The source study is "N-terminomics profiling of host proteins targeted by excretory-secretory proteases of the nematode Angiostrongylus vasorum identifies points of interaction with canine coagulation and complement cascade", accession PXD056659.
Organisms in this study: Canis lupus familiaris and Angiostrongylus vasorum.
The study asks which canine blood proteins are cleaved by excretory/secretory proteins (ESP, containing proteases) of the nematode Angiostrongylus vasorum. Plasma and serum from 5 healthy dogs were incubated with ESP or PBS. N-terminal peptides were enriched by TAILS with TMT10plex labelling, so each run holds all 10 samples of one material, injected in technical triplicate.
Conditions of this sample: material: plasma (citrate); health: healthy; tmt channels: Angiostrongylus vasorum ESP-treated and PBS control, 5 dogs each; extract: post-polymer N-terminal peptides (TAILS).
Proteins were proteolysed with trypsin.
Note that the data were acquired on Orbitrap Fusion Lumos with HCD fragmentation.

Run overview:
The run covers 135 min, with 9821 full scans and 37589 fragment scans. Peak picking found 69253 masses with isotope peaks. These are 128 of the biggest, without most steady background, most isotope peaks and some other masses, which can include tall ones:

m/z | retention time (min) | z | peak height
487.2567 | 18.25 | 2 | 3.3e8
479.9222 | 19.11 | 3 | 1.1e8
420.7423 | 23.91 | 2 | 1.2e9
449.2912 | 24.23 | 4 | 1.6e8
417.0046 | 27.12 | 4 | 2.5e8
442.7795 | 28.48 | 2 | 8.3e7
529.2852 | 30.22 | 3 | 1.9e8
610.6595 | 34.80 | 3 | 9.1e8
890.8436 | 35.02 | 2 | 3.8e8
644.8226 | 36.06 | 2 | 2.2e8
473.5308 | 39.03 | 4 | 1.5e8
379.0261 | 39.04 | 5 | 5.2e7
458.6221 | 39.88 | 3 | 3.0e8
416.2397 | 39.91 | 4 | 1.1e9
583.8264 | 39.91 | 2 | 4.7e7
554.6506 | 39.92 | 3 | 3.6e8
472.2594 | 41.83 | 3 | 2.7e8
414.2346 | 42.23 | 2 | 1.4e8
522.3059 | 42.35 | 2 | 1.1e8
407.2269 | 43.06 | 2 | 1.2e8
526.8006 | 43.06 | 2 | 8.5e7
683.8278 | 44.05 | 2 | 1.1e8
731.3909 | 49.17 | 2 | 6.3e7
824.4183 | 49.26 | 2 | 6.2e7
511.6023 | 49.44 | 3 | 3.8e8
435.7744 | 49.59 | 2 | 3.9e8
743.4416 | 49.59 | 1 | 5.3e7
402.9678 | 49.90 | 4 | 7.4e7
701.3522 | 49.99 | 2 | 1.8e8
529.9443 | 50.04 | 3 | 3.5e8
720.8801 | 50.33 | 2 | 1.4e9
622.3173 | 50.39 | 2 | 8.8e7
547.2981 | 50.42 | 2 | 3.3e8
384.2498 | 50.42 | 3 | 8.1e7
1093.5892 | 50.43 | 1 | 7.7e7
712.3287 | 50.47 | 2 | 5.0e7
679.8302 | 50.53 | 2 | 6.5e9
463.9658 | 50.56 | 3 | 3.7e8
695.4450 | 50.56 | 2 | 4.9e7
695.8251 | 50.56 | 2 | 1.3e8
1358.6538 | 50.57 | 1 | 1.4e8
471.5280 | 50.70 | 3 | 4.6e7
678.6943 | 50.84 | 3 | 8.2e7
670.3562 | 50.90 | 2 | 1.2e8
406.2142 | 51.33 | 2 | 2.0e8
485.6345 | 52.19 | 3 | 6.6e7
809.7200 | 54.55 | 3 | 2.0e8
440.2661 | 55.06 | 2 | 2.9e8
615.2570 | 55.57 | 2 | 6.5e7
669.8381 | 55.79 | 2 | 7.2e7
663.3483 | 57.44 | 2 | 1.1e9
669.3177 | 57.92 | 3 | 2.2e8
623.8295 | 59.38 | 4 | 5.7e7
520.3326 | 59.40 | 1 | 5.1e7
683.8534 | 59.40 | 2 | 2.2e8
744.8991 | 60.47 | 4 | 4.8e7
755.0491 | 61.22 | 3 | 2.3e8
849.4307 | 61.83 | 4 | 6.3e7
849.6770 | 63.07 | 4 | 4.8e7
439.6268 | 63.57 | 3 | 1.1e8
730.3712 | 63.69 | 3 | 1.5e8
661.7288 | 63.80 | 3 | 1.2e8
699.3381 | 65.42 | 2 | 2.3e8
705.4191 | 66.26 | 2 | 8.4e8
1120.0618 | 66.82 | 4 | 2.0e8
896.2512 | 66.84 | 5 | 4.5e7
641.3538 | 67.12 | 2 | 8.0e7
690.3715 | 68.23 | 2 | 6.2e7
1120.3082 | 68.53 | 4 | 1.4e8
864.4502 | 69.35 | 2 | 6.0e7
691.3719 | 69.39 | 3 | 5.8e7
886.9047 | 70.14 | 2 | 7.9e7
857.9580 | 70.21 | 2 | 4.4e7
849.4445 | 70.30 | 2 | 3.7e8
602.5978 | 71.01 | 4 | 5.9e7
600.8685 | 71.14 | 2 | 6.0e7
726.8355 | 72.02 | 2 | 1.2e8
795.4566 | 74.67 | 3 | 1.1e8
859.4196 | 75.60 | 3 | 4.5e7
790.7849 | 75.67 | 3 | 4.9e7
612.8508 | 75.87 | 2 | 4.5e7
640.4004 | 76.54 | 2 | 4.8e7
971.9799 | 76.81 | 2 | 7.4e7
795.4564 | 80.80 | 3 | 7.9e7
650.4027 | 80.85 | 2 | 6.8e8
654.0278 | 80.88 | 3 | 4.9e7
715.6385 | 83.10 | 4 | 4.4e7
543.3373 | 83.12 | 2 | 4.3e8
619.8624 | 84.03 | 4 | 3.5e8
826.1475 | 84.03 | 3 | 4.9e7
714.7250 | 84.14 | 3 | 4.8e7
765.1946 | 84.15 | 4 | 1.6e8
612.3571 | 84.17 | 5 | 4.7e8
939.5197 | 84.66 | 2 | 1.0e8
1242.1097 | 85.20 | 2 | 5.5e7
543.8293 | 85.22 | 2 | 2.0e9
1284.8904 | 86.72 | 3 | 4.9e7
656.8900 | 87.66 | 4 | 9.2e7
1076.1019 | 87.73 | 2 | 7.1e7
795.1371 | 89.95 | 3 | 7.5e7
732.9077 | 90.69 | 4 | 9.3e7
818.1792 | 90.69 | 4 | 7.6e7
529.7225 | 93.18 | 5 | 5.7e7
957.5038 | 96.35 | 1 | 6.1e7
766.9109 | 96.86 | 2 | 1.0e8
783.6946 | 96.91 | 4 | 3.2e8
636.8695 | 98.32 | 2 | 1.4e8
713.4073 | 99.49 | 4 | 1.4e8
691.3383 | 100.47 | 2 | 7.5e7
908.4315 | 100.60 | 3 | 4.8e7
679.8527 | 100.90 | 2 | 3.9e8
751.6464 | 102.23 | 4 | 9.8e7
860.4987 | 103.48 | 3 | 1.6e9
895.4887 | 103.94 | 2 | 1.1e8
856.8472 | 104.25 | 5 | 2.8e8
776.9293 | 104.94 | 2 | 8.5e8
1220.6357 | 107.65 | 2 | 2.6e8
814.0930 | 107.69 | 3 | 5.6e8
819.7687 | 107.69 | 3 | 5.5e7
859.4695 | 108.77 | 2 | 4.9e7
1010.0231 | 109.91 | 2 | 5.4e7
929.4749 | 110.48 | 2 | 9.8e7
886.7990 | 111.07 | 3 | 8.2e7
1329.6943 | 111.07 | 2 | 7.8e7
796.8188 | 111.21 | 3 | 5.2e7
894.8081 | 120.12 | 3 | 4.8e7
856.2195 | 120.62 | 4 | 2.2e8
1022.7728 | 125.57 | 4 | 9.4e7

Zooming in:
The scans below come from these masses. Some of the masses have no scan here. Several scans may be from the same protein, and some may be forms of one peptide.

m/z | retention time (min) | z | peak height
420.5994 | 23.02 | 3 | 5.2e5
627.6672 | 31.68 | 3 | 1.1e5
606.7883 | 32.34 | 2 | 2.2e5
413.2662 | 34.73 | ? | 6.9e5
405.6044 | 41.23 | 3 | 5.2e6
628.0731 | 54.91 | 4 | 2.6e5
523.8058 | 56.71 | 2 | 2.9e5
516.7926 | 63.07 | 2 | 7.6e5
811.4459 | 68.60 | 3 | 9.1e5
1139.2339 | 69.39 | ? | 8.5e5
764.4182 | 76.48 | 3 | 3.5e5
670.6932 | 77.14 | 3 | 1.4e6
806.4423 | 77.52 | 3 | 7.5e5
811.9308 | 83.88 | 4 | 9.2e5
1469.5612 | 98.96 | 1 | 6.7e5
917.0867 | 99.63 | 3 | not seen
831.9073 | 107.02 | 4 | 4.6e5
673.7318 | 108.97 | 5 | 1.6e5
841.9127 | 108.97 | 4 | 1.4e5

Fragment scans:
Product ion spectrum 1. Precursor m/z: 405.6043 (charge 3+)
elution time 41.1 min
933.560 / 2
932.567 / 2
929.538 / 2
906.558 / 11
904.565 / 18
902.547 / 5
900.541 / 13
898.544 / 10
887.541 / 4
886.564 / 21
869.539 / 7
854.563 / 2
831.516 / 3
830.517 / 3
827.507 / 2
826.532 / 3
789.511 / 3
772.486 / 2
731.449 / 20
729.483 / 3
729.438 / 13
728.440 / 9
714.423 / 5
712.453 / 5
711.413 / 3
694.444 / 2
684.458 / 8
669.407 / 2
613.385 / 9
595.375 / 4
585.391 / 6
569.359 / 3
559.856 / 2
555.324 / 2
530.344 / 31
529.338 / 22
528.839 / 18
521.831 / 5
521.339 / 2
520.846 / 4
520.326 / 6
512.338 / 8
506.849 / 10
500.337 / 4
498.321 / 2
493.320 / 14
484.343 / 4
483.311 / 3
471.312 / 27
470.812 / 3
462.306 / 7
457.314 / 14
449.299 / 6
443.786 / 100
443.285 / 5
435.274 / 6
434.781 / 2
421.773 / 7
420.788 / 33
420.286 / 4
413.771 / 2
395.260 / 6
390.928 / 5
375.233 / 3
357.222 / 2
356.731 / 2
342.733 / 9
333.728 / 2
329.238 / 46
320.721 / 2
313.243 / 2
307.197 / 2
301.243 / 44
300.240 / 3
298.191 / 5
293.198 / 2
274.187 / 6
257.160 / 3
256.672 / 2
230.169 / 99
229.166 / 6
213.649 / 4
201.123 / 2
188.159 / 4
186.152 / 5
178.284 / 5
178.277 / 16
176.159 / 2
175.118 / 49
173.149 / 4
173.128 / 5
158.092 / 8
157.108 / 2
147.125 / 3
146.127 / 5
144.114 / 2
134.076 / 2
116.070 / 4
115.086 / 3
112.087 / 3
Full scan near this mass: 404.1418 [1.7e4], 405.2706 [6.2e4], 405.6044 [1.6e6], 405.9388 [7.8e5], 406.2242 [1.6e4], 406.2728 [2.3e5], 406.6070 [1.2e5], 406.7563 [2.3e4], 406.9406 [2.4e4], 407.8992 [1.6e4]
Shortlist: unidentified

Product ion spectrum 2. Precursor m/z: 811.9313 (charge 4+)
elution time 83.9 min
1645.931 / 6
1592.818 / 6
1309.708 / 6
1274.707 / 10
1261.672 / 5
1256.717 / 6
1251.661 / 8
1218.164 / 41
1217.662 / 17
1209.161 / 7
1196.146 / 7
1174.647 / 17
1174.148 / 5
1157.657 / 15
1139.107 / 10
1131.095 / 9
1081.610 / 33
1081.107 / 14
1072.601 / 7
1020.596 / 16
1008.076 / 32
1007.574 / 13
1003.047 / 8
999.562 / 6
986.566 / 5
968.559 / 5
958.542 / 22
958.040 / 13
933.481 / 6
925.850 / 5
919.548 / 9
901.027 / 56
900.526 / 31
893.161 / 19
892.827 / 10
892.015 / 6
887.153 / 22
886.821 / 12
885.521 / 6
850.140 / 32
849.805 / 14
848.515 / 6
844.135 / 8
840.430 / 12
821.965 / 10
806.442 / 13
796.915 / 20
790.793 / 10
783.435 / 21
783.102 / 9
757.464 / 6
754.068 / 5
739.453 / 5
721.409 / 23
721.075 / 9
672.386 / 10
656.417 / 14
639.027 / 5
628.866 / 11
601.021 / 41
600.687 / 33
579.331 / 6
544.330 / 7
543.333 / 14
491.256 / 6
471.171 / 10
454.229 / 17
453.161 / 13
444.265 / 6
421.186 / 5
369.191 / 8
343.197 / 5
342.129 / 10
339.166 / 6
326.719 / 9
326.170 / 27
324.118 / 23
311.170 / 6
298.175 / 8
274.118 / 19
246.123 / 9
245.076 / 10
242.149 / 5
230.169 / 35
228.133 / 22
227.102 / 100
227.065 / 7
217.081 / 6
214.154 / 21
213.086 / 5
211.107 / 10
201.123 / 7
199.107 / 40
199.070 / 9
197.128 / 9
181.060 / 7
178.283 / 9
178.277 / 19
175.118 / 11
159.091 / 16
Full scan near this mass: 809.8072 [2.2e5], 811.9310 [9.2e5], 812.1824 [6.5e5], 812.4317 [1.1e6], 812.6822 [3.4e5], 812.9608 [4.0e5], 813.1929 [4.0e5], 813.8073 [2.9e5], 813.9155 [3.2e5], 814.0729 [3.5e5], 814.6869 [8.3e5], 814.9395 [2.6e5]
Shortlist:
1) EDPEVQISWFVDGK[TMT6plex]EVHTAK[TMT6plex]TQSR	high, 99%
Protein: a variant or close relative of Ig-like domain-containing protein (A0A8C0Q6U1, Canis lupus)
What each peak is:
* 159.091 = immonium W
* 175.118 = y1+
* 217.081 = a2+
* 227.065 = b2-H2O+
* 230.169 = intact tag
* 245.076 = b2+
* 324.118 = b3-H2O+
* 326.170 = internal PEV
* 342.129 = b3+
* 421.186 = internal SWF
* 453.161 = b4-H2O+
* 454.229 = internal PEVQ
* 471.171 = b4+
* 491.256 = y4+
* 544.330 = internal GK[TMT6plex]E
* 579.331 = y8++
* 600.687 = y12+++
* 601.021 = y12+++ M+1
* 628.866 = y9++
* 639.027 = y13+++
* 721.075 = y15+++
* 721.409 = y15+++ M+1
* 783.102 = y16+++
* 783.435 = y16+++ M+1
* 848.515 = y5+
* 849.805 = y18+++
* 850.140 = y18+++ M+1
* 892.015 = y12-NH3++
* 900.526 = y12++
* 901.027 = y12++ M+1
* 919.548 = y6+
* 958.040 = y13++
* 958.542 = y13++ M+1
* 1007.574 = y14++
* 1008.076 = y14++ M+1
* 1020.596 = y7+
* 1072.601 = y15-NH3++
* 1081.107 = y15++
* 1081.610 = y15++ M+1
* 1157.657 = y8+
* 1174.148 = y16++
* 1217.662 = y17++
* 1218.164 = y17++ M+1
* 1256.717 = y9+

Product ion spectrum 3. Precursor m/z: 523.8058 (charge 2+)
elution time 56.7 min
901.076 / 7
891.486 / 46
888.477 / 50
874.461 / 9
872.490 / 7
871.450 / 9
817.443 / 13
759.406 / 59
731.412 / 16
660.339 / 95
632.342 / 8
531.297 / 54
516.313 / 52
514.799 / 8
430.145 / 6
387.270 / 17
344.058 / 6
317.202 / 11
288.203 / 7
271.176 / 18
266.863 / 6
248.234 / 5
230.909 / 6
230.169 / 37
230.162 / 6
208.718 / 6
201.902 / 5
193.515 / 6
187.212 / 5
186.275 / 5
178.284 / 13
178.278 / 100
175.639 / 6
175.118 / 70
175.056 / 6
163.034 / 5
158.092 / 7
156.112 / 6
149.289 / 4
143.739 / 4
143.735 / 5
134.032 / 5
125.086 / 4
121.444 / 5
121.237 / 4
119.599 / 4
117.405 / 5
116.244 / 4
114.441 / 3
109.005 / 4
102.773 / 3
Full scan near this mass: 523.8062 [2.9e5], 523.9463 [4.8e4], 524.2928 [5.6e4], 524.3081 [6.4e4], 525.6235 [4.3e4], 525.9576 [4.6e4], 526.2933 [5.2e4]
Shortlist:
1) [TMT6plex]-SVDEVLR	fairly high, 95%
Protein: Peroxiredoxin-2 (PRDX2, A0A8C0TLA1, Canis lupus)
What each peak is:
* 158.092 = y1-NH3+
* 175.118 = y1+
* 230.169 = intact tag
* 271.176 = y2-NH3+
* 288.203 = y2+
* 317.202 = b1+
* 387.270 = y3+
* 514.799 = precursor-H2O++
* 516.313 = y4+
* 531.297 = b3+
* 632.342 = a4+
* 660.339 = b4+
* 731.412 = a5+
* 759.406 = b5+
* 872.490 = b6+

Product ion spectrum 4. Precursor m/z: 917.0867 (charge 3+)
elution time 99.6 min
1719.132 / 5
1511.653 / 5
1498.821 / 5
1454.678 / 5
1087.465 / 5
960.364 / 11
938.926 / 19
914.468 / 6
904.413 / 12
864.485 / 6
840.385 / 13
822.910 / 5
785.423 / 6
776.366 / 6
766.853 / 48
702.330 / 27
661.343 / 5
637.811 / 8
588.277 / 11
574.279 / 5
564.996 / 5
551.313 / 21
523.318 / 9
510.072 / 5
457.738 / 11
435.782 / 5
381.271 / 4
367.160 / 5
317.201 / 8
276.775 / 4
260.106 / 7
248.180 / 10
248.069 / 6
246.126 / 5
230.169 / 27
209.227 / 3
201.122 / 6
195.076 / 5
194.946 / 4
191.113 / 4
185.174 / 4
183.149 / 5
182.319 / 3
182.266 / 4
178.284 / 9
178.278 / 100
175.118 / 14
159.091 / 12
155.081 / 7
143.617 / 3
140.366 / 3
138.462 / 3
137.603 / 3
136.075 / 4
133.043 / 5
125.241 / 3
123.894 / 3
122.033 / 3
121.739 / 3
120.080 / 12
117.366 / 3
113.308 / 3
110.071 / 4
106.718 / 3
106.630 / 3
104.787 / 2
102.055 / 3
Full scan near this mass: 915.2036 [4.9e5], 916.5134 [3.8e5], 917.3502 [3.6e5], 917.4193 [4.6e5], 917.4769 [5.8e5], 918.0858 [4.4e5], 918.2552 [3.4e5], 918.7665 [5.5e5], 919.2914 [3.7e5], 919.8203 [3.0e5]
Shortlist:
1) [TMT6plex]-SPHPHETC[Carbamidomethyl]VEEFQSLTSC[Carbamidomethyl]LDF	high, 99%
Protein: Apolipoprotein M (APOM, A0A8C0MAQ8, Canis lupus)
What each peak is:
* 102.055 = immonium E
* 110.071 = immonium H
* 120.080 = immonium F
* 133.043 = immonium C(cam)
* 230.169 = intact tag
* 317.201 = b1+
* 457.738 = b6++
* 523.318 = a3+
* 551.313 = b3+
* 588.277 = b8++
* 637.811 = b9++
* 702.330 = b10++
* 766.853 = b11++
* 785.423 = b5+
* 840.385 = b12++
* 904.413 = b13++
* 914.468 = b6+
* 938.926 = b14-H2O++

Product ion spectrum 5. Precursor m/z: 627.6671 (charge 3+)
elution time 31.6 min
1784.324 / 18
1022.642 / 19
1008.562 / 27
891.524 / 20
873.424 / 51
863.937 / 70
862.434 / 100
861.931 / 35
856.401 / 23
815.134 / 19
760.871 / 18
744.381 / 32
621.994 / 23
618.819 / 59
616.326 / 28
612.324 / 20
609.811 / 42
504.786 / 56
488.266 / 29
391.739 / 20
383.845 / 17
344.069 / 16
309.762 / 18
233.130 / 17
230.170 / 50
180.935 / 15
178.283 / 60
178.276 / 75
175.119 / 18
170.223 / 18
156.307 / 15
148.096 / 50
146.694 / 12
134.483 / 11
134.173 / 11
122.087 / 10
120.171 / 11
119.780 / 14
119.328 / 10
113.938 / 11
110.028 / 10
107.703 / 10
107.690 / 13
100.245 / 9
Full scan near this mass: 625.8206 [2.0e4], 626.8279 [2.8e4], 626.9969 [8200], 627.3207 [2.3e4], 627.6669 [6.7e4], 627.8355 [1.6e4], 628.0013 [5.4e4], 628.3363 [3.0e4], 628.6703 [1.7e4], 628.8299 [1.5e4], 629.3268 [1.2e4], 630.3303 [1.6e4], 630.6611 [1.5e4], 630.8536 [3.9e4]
Shortlist:
1) [TMT6plex]-SNGQQEPESK[TMT6plex]YR	high, 99%
Protein: Ig-like domain-containing protein (A0A8C0Q6U1, Canis lupus)
What each peak is:
* 175.119 = y1+
* 230.170 = intact tag
* 391.739 = y4++
* 488.266 = b3+
* 504.786 = y6++
* 616.326 = b4+
* 621.994 = precursor-NH3+++
* 744.381 = b5+
* 856.401 = b6-NH3+
* 873.424 = b6+
* 1008.562 = y6+

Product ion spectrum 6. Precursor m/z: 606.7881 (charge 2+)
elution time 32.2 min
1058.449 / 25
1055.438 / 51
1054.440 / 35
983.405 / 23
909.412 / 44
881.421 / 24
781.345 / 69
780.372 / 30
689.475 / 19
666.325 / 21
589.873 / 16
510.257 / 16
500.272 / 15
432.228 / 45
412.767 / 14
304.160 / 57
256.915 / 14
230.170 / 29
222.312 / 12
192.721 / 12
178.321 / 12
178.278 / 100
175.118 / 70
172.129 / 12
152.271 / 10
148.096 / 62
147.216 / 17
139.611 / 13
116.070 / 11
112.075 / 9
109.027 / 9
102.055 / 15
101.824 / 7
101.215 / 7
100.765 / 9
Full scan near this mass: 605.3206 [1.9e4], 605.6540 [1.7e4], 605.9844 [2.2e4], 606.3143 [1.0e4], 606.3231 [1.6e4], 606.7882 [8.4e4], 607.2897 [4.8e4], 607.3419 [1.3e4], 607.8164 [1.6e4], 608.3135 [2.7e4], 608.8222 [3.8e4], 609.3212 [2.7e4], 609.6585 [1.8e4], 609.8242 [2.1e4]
Shortlist:
1) [TMT6plex]-SDFSNEER	high, 98%
Protein: Complement C1s subcomponent (MASP1, A0A8C0T359, Canis lupus)
What each peak is:
* 102.055 = immonium E
* 175.118 = y1+
* 230.170 = intact tag
* 304.160 = y2+
* 432.228 = b2+
* 666.325 = b4+
* 780.372 = b5+
* 781.345 = y6+
* 881.421 = a6+
* 909.412 = b6+

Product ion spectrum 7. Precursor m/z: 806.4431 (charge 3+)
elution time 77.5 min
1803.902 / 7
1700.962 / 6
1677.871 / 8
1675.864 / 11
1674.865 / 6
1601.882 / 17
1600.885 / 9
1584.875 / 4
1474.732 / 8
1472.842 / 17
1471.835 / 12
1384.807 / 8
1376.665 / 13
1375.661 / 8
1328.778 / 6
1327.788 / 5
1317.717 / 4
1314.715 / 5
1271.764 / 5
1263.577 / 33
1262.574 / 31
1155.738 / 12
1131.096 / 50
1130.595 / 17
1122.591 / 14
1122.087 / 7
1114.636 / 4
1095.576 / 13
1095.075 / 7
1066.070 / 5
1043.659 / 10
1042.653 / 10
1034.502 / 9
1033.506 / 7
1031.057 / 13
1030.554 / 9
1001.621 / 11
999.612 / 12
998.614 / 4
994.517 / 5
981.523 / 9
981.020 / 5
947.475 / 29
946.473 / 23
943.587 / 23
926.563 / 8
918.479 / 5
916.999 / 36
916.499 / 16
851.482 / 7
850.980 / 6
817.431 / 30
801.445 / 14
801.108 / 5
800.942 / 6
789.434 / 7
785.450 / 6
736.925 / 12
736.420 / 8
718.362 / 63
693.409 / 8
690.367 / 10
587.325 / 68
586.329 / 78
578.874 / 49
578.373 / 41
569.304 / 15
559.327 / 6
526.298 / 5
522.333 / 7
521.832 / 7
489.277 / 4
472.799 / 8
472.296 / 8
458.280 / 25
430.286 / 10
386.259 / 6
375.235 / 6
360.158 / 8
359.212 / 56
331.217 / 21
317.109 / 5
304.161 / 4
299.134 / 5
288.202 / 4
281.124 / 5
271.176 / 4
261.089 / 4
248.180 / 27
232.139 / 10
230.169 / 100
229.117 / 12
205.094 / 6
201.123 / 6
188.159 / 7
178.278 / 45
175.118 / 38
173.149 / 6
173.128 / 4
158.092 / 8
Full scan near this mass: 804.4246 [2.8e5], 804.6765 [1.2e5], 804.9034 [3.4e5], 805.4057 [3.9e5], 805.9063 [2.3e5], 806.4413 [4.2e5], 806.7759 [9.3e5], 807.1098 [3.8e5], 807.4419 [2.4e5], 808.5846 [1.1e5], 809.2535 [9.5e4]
Shortlist:
1) [TMT6plex]-EVQ[Deamidated]MVESGGDLVK[TMT6plex]PGGSLR	high, 99%
Protein: a variant or close relative of Ig-like domain-containing protein (A0A8C0Q6U1, Canis lupus)
What each peak is:
* 158.092 = y1-NH3+
* 173.128 = internal SL-CO
* 175.118 = y1+
* 201.123 = internal SL
* 229.117 = internal VQ[Deamidated]
* 230.169 = intact tag
* 261.089 = internal Q[Deamidated]M
* 271.176 = y2-NH3+
* 288.202 = y2+
* 299.134 = internal PGGS
* 317.109 = internal SGGD
* 331.217 = a1+
* 359.212 = b1+
* 360.158 = internal VQ[Deamidated]M
* 375.235 = y3+
* 430.286 = a2+
* 458.280 = b2+
* 472.296 = y7++
* 472.799 = y7++ M+1
* 489.277 = y5+
* 521.832 = y8++
* 522.333 = y8++ M+1
* 559.327 = a3+
* 578.373 = y9++
* 578.874 = y9++ M+1
* 586.329 = y6+
* 587.325 = b3+
* 690.367 = a4+
* 718.362 = b4+
* 736.420 = y13++
* 736.925 = y13++ M+1
* 789.434 = a5+
* 800.942 = y14++
* 817.431 = b5+
* 916.499 = b13++
* 918.479 = a6+
* 926.563 = y7-NH3+
* 943.587 = y7+
* 946.473 = b6+
* 1033.506 = b7+
* 1042.653 = y8+
* 1043.659 = y8+ M+1
* 1155.738 = y9+
* 1262.574 = b10+
* 1263.577 = b10+ M+1
* 1327.788 = y11+
* 1375.661 = b11+
* 1384.807 = y12+
* 1471.835 = y13+
* 1472.842 = y13+ M+1
* 1474.732 = b12+
* 1600.885 = y14+
* 1601.882 = y14+ M+1

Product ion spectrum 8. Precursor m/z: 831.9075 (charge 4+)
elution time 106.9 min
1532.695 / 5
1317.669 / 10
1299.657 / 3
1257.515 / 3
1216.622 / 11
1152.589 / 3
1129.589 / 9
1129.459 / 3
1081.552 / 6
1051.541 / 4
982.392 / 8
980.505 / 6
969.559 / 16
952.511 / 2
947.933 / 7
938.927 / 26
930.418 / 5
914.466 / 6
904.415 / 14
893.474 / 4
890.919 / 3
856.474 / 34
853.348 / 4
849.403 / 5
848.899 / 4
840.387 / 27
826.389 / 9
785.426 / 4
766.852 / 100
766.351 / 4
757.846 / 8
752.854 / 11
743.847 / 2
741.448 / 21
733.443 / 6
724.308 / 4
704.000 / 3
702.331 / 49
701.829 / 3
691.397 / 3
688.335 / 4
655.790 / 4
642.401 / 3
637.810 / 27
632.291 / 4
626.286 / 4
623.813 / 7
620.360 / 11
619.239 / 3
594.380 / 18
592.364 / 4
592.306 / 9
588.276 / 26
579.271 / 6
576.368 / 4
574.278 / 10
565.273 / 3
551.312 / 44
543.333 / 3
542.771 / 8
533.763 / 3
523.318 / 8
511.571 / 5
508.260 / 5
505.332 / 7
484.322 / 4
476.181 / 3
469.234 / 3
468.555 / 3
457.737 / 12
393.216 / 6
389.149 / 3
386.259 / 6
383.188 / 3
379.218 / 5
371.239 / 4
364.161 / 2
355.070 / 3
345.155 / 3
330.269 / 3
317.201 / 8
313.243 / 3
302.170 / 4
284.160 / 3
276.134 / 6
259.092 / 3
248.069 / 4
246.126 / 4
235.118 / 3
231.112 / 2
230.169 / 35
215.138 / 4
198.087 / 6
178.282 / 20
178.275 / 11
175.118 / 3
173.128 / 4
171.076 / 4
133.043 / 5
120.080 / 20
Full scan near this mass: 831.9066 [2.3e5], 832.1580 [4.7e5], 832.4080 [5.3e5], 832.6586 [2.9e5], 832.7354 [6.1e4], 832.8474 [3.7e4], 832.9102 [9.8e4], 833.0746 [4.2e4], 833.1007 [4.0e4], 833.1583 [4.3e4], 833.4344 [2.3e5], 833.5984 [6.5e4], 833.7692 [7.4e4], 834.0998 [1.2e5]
Against scan 4, the neutral mass is about 575.36 Da heavier. Shared peaks include scan 4's b6+, b6++, b8++, b9++, b10++, b11++, b12++ and b13++.
Shortlist:
1) [TMT6plex]-SPHPHETC[Carbamidomethyl]VEEFQSLTSC[Carbamidomethyl]LDFK[TMT6plex]AF	high, 99%
Protein: Apolipoprotein M (APOM, A0A8C0MAQ8, Canis lupus)
What each peak is:
* 120.080 = immonium F
* 133.043 = immonium C(cam)
* 215.138 = internal LT
* 230.169 = intact tag
* 235.118 = internal PH
* 248.069 = internal SC[Carbamidomethyl]
* 259.092 = internal EE
* 276.134 = internal FQ
* 284.160 = internal SLT-H2O
* 302.170 = internal SLT
* 317.201 = b1+
* 364.161 = internal PHE
* 386.259 = a2+
* 389.149 = internal C[Carbamidomethyl]VE
* 393.216 = b5++
* 457.737 = b6++
* 468.555 = b10+++
* 476.181 = internal SC[Carbamidomethyl]LD
* 505.332 = internal FK[TMT6plex]
* 508.260 = b7++
* 511.571 = b11+++
* 523.318 = a3+
* 551.312 = b3+
* 576.368 = y3-H2O+
* 579.271 = b8-H2O++
* 588.276 = b8++
* 594.380 = y3+
* 620.360 = internal DFK[TMT6plex]
* 632.291 = b14+++
* 637.810 = b9++
* 691.397 = internal DFK[TMT6plex]A
* 702.331 = b10++
* 724.308 = internal PHETC[Carbamidomethyl]V
* 733.443 = internal LDFK[TMT6plex]
* 741.448 = y4+
* 752.854 = y23++++
* 757.846 = b11-H2O++
* 766.852 = b11++
* 785.426 = b5+
* 840.387 = b12++
* 856.474 = y5+
* 904.415 = b13++
* 914.466 = b6+
* 938.927 = b14-H2O++
* 947.933 = b14++
* 969.559 = y6+
* 1129.589 = y7+
* 1216.622 = y8+
* 1299.657 = y9-H2O+
* 1317.669 = y9+
* 1532.695 = b11+

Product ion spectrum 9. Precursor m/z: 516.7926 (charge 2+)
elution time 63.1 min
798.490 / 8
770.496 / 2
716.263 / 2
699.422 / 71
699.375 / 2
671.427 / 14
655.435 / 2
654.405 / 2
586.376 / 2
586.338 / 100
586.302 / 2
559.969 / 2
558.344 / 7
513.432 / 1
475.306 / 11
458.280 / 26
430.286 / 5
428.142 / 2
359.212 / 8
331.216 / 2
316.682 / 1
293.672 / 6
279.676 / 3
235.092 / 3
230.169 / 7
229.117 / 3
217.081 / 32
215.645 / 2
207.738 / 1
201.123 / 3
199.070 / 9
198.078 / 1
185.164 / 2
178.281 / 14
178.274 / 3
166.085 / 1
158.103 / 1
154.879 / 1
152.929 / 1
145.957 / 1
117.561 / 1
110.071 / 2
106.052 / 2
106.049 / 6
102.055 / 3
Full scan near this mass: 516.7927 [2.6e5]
Shortlist:
1) [TMT6plex]-EVQLVES	high, 99%
Protein: Ig-like domain-containing protein (A0A8C0Q6U1, Canis lupus)
What each peak is:
* 102.055 = immonium E
* 106.049 = y1+
* 201.123 = internal VE-CO
* 217.081 = y2-H2O+
* 229.117 = internal VE
* 230.169 = intact tag
* 235.092 = y2+
* 331.216 = a1+
* 359.212 = b1+
* 430.286 = a2+
* 458.280 = b2+
* 558.344 = a3+
* 586.338 = b3+
* 671.427 = a4+
* 699.422 = b4+
* 770.496 = a5+
* 798.490 = b5+

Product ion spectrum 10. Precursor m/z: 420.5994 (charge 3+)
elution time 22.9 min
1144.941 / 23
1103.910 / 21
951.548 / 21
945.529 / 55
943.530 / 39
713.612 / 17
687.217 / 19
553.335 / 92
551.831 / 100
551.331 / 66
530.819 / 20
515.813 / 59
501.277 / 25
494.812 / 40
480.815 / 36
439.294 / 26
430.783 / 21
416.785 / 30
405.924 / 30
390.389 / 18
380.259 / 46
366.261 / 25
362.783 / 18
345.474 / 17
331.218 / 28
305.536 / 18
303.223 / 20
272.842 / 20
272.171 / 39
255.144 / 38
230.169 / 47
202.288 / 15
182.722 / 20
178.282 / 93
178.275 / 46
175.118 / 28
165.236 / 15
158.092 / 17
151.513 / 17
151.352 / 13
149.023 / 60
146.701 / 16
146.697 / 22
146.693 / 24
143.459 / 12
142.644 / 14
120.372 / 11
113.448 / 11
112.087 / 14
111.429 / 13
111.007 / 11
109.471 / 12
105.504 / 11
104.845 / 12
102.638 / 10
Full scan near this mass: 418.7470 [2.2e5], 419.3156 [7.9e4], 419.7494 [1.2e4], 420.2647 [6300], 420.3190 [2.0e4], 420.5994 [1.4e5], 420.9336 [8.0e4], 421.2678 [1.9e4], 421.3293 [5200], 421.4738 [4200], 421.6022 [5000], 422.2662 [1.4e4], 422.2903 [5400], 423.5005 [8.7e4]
Shortlist:
1) [TMT6plex]-TAK[TMT6plex]TQPR	high, 98%
Protein: Ig-like domain-containing protein (A0A8C0Q6U1, Canis lupus)
What each peak is:
* 112.087 = immonium R-NH3
* 158.092 = y1-NH3+
* 175.118 = y1+
* 230.169 = intact tag
* 255.144 = y2-NH3+
* 272.171 = y2+
* 303.223 = a1+
* 331.218 = b1+
* 380.259 = b3++
* 430.783 = b4++
* 494.812 = b5++
* 501.277 = y4+

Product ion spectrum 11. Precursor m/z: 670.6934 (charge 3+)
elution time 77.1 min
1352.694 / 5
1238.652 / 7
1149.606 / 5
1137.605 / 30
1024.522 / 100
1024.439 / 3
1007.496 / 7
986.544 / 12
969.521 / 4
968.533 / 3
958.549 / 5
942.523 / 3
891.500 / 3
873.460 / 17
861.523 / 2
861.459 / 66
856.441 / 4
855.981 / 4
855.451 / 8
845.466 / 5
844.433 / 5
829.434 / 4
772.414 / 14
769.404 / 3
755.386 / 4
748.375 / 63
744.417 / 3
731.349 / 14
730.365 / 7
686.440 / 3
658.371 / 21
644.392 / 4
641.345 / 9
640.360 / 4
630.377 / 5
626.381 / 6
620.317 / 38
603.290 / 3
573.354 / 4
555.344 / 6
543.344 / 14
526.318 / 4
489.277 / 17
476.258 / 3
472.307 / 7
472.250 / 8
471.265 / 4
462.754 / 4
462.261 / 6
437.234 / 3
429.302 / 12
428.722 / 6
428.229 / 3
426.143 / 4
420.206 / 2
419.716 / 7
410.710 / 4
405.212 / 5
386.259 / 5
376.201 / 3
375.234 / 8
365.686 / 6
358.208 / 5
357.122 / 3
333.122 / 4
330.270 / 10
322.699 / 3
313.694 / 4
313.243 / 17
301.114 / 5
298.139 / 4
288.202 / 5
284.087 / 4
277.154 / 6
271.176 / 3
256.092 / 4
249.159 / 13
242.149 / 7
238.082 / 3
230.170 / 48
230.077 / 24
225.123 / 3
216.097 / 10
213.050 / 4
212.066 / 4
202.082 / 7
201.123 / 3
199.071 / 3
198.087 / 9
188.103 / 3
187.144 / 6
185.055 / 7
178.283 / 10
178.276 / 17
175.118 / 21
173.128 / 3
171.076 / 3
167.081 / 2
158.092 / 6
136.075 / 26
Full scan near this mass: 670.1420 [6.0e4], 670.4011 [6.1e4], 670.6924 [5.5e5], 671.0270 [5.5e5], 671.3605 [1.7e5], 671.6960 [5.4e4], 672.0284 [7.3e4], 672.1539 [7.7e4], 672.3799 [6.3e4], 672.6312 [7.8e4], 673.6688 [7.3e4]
Shortlist:
1) DNAK[TMT6plex]NTLYLQMNSLR	high, 99%
Protein: a variant or close relative of Ig-like domain-containing protein (A0A8C0Q6U1, Canis lupus)
What each peak is:
* 136.075 = immonium Y
* 158.092 = y1-NH3+
* 173.128 = internal SL-CO
* 175.118 = y1+
* 188.103 = internal NT-CO
* 198.087 = internal NT-H2O
* 201.123 = internal SL
* 202.082 = a2+
* 212.066 = b2-H2O+
* 213.050 = b2-NH3+
* 216.097 = internal NT
* 230.077 = b2+
* 230.170 = intact tag
* 242.149 = internal LQ
* 249.159 = internal LY-CO
* 271.176 = y2-NH3+
* 277.154 = internal LY
* 284.087 = b3-NH3+
* 288.202 = y2+
* 301.114 = b3+
* 333.122 = internal MNS
* 358.208 = y3-NH3+
* 365.686 = y6-H2O++
* 375.234 = y3+
* 405.212 = internal YLQ
* 428.229 = b6-H2O++
* 428.722 = b6-NH3++
* 429.302 = internal AK[TMT6plex]
* 437.234 = b6++
* 471.265 = y4-H2O+
* 472.250 = y4-NH3+
* 472.307 = internal K[TMT6plex]N
* 489.277 = y4+
* 543.344 = internal NAK[TMT6plex]
* 555.344 = internal K[TMT6plex]NT-H2O
* 573.354 = internal K[TMT6plex]NT
* 603.290 = y5-NH3+
* 620.317 = y5+
* 630.377 = a4+
* 640.360 = b4-H2O+
* 641.345 = b4-NH3+
* 644.392 = internal AK[TMT6plex]NT
* 658.371 = b4+
* 686.440 = internal K[TMT6plex]NTL
* 730.365 = y6-H2O+
* 731.349 = y6-NH3+
* 744.417 = a5+
* 748.375 = y6+
* 755.386 = b5-NH3+
* 772.414 = b5+
* 844.433 = y7-NH3+
* 845.466 = a6+
* 855.451 = b6-H2O+
* 856.441 = b6-NH3+
* 861.459 = y7+
* 873.460 = b6+
* 958.549 = a7+
* 968.533 = b7-H2O+
* 969.521 = b7-NH3+
* 986.544 = b7+
* 1007.496 = y8-NH3+
* 1024.522 = y8+
* 1137.605 = y9+
* 1149.606 = b8+
* 1238.652 = y10+
* 1352.694 = y11+

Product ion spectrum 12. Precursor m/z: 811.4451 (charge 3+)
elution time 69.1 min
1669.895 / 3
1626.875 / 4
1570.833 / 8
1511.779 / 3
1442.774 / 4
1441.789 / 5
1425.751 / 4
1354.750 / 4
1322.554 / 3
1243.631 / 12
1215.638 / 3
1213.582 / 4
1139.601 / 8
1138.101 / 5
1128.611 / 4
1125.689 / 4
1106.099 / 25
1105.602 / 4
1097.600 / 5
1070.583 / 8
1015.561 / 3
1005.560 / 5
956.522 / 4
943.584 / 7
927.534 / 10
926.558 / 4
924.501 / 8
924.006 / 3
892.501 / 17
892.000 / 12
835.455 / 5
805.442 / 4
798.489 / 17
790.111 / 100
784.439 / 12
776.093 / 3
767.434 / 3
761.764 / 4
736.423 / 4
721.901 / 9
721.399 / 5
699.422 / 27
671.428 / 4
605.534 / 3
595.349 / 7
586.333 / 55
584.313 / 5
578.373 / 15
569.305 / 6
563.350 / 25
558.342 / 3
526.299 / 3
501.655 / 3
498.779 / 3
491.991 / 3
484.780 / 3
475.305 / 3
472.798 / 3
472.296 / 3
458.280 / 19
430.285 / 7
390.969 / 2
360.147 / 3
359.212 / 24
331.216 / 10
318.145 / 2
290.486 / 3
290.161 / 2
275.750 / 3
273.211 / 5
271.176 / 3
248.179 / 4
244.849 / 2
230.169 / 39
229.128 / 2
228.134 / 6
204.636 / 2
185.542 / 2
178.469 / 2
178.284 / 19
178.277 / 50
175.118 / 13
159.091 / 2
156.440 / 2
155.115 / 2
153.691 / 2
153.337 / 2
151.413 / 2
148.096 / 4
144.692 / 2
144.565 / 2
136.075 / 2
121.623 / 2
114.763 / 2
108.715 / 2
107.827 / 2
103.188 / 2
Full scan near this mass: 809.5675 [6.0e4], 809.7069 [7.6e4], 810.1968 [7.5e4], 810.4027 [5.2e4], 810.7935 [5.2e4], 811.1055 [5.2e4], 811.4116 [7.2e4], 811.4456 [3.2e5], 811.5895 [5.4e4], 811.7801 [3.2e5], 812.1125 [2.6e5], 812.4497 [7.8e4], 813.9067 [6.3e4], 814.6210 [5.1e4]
Against scan 7, this peptide measures about 15.01 Da heavier. Recurring here: scan 7's b1+, b2+, y1+, y7+, y7++, y9++ and y13++. Shifted by that mass, divided by the ion's charge: scan 7's b13++ to 924.006.
Shortlist:
1) [TMT6plex]-EVQM[Oxidation]VESGGDLVK[TMT6plex]PGGSLR	medium, 75%
Protein: a variant or close relative of Ig-like domain-containing protein (A0A8C0Q6U1, Canis lupus), if the peptide is right
What each peak is:
* 175.118 = y1+
* 230.169 = intact tag
* 271.176 = y2-NH3+
* 331.216 = a1+
* 359.212 = b1+
* 430.285 = a2+
* 458.280 = b2+
* 472.296 = y7++
* 472.798 = y7++ M+1
* 558.342 = a3+
* 578.373 = y9++
* 586.333 = b3+
* 736.423 = y13++
* 790.111 = precursor-CH4SO+++
* 805.442 = precursor-H2O+++
* 924.006 = b13++
* 926.558 = y7-NH3+
* 943.584 = y7+
* 1213.582 = b10-CH4SO+

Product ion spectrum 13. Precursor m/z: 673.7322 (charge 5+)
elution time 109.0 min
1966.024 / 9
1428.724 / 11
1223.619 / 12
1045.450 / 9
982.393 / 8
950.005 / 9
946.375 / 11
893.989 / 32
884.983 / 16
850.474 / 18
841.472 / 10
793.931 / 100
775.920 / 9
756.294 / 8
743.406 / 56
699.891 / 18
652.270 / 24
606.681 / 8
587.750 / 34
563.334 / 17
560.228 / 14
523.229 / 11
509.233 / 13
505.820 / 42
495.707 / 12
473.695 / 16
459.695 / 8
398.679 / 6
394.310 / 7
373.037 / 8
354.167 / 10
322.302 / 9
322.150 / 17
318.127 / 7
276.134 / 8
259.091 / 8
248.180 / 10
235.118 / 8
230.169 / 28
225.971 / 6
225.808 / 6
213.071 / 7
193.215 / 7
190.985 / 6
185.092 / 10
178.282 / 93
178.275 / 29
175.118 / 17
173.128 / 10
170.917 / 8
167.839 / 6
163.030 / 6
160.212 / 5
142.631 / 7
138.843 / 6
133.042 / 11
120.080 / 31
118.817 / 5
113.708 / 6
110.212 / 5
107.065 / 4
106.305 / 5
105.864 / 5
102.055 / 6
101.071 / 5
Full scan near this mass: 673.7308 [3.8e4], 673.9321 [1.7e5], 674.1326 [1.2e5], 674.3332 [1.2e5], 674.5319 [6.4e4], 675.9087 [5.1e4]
Shortlist:
1) SPHPHETC[Carbamidomethyl]VEEFQSLTSC[Carbamidomethyl]LDFK[TMT6plex]AFLR	high, 99%
Protein: Apolipoprotein M (APOM, A0A8C0MAQ8, Canis lupus)
What each peak is:
* 101.071 = immonium Q
* 102.055 = immonium E
* 120.080 = immonium F
* 133.042 = immonium C(cam)
* 175.118 = y1+
* 185.092 = b2+
* 230.169 = intact tag
* 235.118 = internal PH
* 259.091 = internal EE
* 276.134 = internal FQ
* 322.150 = b3+
* 473.695 = b8++
* 505.820 = y6++
* 523.229 = b9++
* 563.334 = y7++
* 587.750 = b10++
* 652.270 = b11++
* 699.891 = y9++
* 743.406 = y10++
* 793.931 = y11++
* 841.472 = y12-H2O++
* 850.474 = y12++
* 884.983 = y13-H2O++
* 893.989 = y13++
* 946.375 = b8+
* 1045.450 = b9+

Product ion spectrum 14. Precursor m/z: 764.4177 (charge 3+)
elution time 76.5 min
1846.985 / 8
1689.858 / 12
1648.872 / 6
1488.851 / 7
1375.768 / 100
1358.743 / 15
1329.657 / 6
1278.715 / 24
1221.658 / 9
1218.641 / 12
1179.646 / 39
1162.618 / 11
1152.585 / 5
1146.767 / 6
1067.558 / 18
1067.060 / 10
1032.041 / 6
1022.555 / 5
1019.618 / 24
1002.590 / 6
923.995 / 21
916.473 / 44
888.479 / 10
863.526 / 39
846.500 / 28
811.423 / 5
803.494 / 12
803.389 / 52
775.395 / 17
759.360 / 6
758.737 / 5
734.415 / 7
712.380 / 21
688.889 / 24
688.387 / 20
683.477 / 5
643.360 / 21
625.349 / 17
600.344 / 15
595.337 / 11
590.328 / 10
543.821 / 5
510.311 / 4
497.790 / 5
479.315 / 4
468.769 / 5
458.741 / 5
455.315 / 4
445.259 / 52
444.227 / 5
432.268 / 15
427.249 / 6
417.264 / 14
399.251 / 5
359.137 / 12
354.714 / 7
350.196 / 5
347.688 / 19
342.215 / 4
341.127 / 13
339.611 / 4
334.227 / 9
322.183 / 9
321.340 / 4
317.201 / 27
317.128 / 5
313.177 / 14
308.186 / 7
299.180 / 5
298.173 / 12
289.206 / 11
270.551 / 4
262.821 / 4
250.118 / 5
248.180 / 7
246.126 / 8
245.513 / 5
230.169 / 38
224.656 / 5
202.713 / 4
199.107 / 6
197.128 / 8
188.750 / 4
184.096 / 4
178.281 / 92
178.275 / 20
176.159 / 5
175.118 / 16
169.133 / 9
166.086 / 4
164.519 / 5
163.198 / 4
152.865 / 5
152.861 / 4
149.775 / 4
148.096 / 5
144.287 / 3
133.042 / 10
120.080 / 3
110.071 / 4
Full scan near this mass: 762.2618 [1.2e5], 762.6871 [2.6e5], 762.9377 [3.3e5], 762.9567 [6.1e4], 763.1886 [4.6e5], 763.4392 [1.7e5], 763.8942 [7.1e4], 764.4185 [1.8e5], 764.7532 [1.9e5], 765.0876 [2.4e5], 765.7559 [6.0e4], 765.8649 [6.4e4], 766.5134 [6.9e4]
Shortlist:
1) [TMT6plex]-SQPTC[Carbamidomethyl]LPVC[Carbamidomethyl]GVPK[TMT6plex]FSR	high, 99%
Protein: Complement C1s subcomponent (MASP1, A0A8C0T359, Canis lupus)
What each peak is:
* 120.080 = immonium F
* 133.042 = immonium C(cam)
* 169.133 = internal PV-CO
* 175.118 = y1+
* 197.128 = internal PV
* 199.107 = internal PT
* 230.169 = intact tag
* 289.206 = a1+
* 317.128 = internal VC[Carbamidomethyl]G
* 317.201 = b1+
* 341.127 = internal PTC[Carbamidomethyl]-H2O
* 359.137 = internal PTC[Carbamidomethyl]
* 417.264 = a2+
* 427.249 = b2-H2O+
* 432.268 = y5++
* 445.259 = b2+
* 455.315 = internal PK[TMT6plex]
* 510.311 = y7++
* 590.328 = y8++
* 625.349 = b4-H2O+
* 643.360 = b4+
* 688.387 = y10++
* 688.889 = y10++ M+1
* 758.737 = precursor-NH3+++
* 775.395 = a5+
* 803.389 = b5+
* 846.500 = y5-NH3+
* 863.526 = y5+
* 888.479 = a6+
* 916.473 = b6+
* 923.995 = y14++
* 1002.590 = y7-NH3+
* 1019.618 = y7+
* 1162.618 = y8-NH3+
* 1179.646 = y8+
* 1278.715 = y9+
* 1358.743 = y10-NH3+
* 1375.768 = y10+
* 1488.851 = y11+
* 1648.872 = y12+
* 1846.985 = y14+

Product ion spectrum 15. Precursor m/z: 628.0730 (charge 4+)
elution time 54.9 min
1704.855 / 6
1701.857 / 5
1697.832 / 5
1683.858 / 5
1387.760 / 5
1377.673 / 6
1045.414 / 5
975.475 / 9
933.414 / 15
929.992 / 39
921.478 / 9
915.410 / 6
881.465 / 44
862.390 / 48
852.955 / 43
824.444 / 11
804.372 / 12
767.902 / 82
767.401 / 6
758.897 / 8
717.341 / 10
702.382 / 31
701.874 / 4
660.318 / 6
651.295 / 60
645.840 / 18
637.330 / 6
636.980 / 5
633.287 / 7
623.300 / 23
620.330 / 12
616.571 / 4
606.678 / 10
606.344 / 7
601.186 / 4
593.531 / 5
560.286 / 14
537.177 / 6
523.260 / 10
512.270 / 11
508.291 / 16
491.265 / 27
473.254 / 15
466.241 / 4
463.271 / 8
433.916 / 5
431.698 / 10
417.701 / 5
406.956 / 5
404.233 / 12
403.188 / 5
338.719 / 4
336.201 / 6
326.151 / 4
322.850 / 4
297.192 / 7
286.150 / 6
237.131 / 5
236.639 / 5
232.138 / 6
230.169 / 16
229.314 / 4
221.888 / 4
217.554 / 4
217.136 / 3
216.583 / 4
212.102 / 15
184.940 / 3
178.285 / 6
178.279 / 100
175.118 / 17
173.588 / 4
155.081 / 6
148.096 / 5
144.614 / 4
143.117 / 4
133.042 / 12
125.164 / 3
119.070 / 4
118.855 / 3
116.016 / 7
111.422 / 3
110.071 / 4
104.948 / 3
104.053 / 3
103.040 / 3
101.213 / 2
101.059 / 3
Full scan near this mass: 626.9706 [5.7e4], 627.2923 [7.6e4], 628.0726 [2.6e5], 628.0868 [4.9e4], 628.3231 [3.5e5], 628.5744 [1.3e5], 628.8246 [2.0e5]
Shortlist:
1) [TMT6plex]-SSSC[Carbamidomethyl]PGGIMLK[TMT6plex]ESGHGYQR	high, 99%
Protein: Apolipoprotein M (APOM, A0A8C0MAQ8, Canis lupus)
What each peak is:
* 104.053 = immonium M
* 110.071 = immonium H
* 133.042 = immonium C(cam)
* 155.081 = internal PG
* 175.118 = y1+
* 212.102 = internal PGG
* 230.169 = intact tag
* 286.150 = y2-NH3+
* 404.233 = b2+
* 463.271 = a3+
* 466.241 = y3+
* 473.254 = b3-H2O+
* 491.265 = b3+
* 512.270 = y11+++
* 523.260 = y4+
* 620.330 = y15+++
* 623.300 = a4+
* 633.287 = b4-H2O+
* 637.330 = y9-NH3++
* 645.840 = y9++
* 651.295 = b4+
* 660.318 = y5+
* 702.382 = y10++
* 717.341 = y6+
* 758.897 = y11-H2O++
* 767.902 = y11++
* 804.372 = y7+
* 824.444 = y12++
* 852.955 = y13++
* 862.390 = b7+
* 881.465 = y14++
* 915.410 = y8-H2O+
* 921.478 = y15-NH3++
* 929.992 = y15++
* 933.414 = y8+
* 975.475 = b8+

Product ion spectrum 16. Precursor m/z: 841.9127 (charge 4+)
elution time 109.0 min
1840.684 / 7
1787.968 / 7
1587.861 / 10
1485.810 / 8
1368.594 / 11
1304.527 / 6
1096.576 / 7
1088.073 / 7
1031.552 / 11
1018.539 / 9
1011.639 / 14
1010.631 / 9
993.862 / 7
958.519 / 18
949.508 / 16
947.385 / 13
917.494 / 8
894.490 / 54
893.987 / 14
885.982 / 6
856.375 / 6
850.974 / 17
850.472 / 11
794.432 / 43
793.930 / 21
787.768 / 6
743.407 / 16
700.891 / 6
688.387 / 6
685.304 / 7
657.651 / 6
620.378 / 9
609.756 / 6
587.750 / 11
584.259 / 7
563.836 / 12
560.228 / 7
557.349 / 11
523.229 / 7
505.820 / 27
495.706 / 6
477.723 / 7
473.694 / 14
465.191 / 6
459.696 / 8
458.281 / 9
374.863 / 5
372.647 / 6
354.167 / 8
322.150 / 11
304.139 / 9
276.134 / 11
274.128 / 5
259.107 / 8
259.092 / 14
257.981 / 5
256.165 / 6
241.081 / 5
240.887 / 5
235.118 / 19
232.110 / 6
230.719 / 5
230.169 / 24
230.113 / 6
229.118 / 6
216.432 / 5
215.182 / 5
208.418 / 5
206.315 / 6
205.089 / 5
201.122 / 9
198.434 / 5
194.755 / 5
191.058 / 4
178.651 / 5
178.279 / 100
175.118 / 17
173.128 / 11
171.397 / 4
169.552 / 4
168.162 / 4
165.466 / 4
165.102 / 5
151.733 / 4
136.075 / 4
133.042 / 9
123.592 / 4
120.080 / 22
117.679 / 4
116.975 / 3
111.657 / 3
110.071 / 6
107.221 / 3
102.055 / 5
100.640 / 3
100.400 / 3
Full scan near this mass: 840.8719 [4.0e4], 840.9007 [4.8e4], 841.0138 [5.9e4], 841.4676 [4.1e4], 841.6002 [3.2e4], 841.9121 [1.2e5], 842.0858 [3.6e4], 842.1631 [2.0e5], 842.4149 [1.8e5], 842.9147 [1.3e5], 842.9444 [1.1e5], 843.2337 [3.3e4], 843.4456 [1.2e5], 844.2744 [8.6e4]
The same neutral mass as scan 13, in a different charge state and at about the same time. The peaks in common include scan 13's b9++, b10++, y1+, y6++, y10++, y11++, y12++ and y13++.
Shortlist:
1) SPHPHETC[Carbamidomethyl]VEEFQSLTSC[Carbamidomethyl]LDFK[TMT6plex]AFLR	fairly high, 90%
Protein: Apolipoprotein M (APOM, A0A8C0MAQ8, Canis lupus)
What each peak is:
* 102.055 = immonium E
* 110.071 = immonium H
* 120.080 = immonium F
* 133.042 = immonium C(cam)
* 175.118 = y1+
* 230.169 = intact tag
* 304.139 = b3-H2O+
* 322.150 = b3+
* 473.694 = b8++
* 505.820 = y6++
* 523.229 = b9++
* 587.750 = b10++
* 685.304 = b6+
* 743.407 = y10++
* 793.930 = y11++
* 850.472 = y12++
* 850.974 = y12++ M+1
* 893.987 = y13++
* 949.508 = y14-NH3++
* 1010.631 = y6+
* 1031.552 = y15++
* 1485.810 = y10+

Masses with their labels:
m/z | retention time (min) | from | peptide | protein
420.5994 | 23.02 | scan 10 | [TMT6plex]-TAK[TMT6plex]TQPR | Ig-like domain-containing protein (A0A8C0Q6U1)
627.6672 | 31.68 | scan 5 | [TMT6plex]-SNGQQEPESK[TMT6plex]YR | Ig-like domain-containing protein (A0A8C0Q6U1)
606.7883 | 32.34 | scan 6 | [TMT6plex]-SDFSNEER | MASP1
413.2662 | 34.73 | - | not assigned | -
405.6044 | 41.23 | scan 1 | not assigned | -
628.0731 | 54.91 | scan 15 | [TMT6plex]-SSSC[Carbamidomethyl]PGGIMLK[TMT6plex]ESGHGYQR | APOM
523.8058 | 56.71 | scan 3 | [TMT6plex]-SVDEVLR | PRDX2
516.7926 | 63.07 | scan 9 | [TMT6plex]-EVQLVES | Ig-like domain-containing protein (A0A8C0Q6U1)
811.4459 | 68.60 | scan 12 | [TMT6plex]-EVQM[Oxidation]VESGGDLVK[TMT6plex]PGGSLR (uncertain) | a variant or close relative of Ig-like domain-containing protein (A0A8C0Q6U1), if the peptide is right
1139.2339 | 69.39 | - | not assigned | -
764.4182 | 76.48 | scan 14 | [TMT6plex]-SQPTC[Carbamidomethyl]LPVC[Carbamidomethyl]GVPK[TMT6plex]FSR | MASP1
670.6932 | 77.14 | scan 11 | DNAK[TMT6plex]NTLYLQMNSLR | a variant or close relative of Ig-like domain-containing protein (A0A8C0Q6U1)
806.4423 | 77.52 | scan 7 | [TMT6plex]-EVQ[Deamidated]MVESGGDLVK[TMT6plex]PGGSLR | a variant or close relative of Ig-like domain-containing protein (A0A8C0Q6U1)
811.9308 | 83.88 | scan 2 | EDPEVQISWFVDGK[TMT6plex]EVHTAK[TMT6plex]TQSR | a variant or close relative of Ig-like domain-containing protein (A0A8C0Q6U1)
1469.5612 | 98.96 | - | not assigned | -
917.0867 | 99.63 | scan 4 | [TMT6plex]-SPHPHETC[Carbamidomethyl]VEEFQSLTSC[Carbamidomethyl]LDF | APOM
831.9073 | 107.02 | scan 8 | [TMT6plex]-SPHPHETC[Carbamidomethyl]VEEFQSLTSC[Carbamidomethyl]LDFK[TMT6plex]AF | APOM
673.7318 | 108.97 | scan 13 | SPHPHETC[Carbamidomethyl]VEEFQSLTSC[Carbamidomethyl]LDFK[TMT6plex]AFLR | APOM
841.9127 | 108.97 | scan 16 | SPHPHETC[Carbamidomethyl]VEEFQSLTSC[Carbamidomethyl]LDFK[TMT6plex]AFLR | APOM

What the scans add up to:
- Scans 2, 5, 7, 9, 10 and 11: 6 peptides of Ig-like domain-containing protein (A0A8C0Q6U1, Canis lupus) or of its close relatives. Scan 12 may belong here too.
- Scans 4, 8, 13, 15 and 16: 4 peptides of Apolipoprotein M (APOM, A0A8C0MAQ8, Canis lupus). These scans cover residues 125-143 and 150-175 of its 188 residues.
- Scans 6 and 14: 2 peptides of Complement C1s subcomponent (MASP1, A0A8C0T359, Canis lupus). These scans cover residues 122-129 and 430-445 of its 701 residues.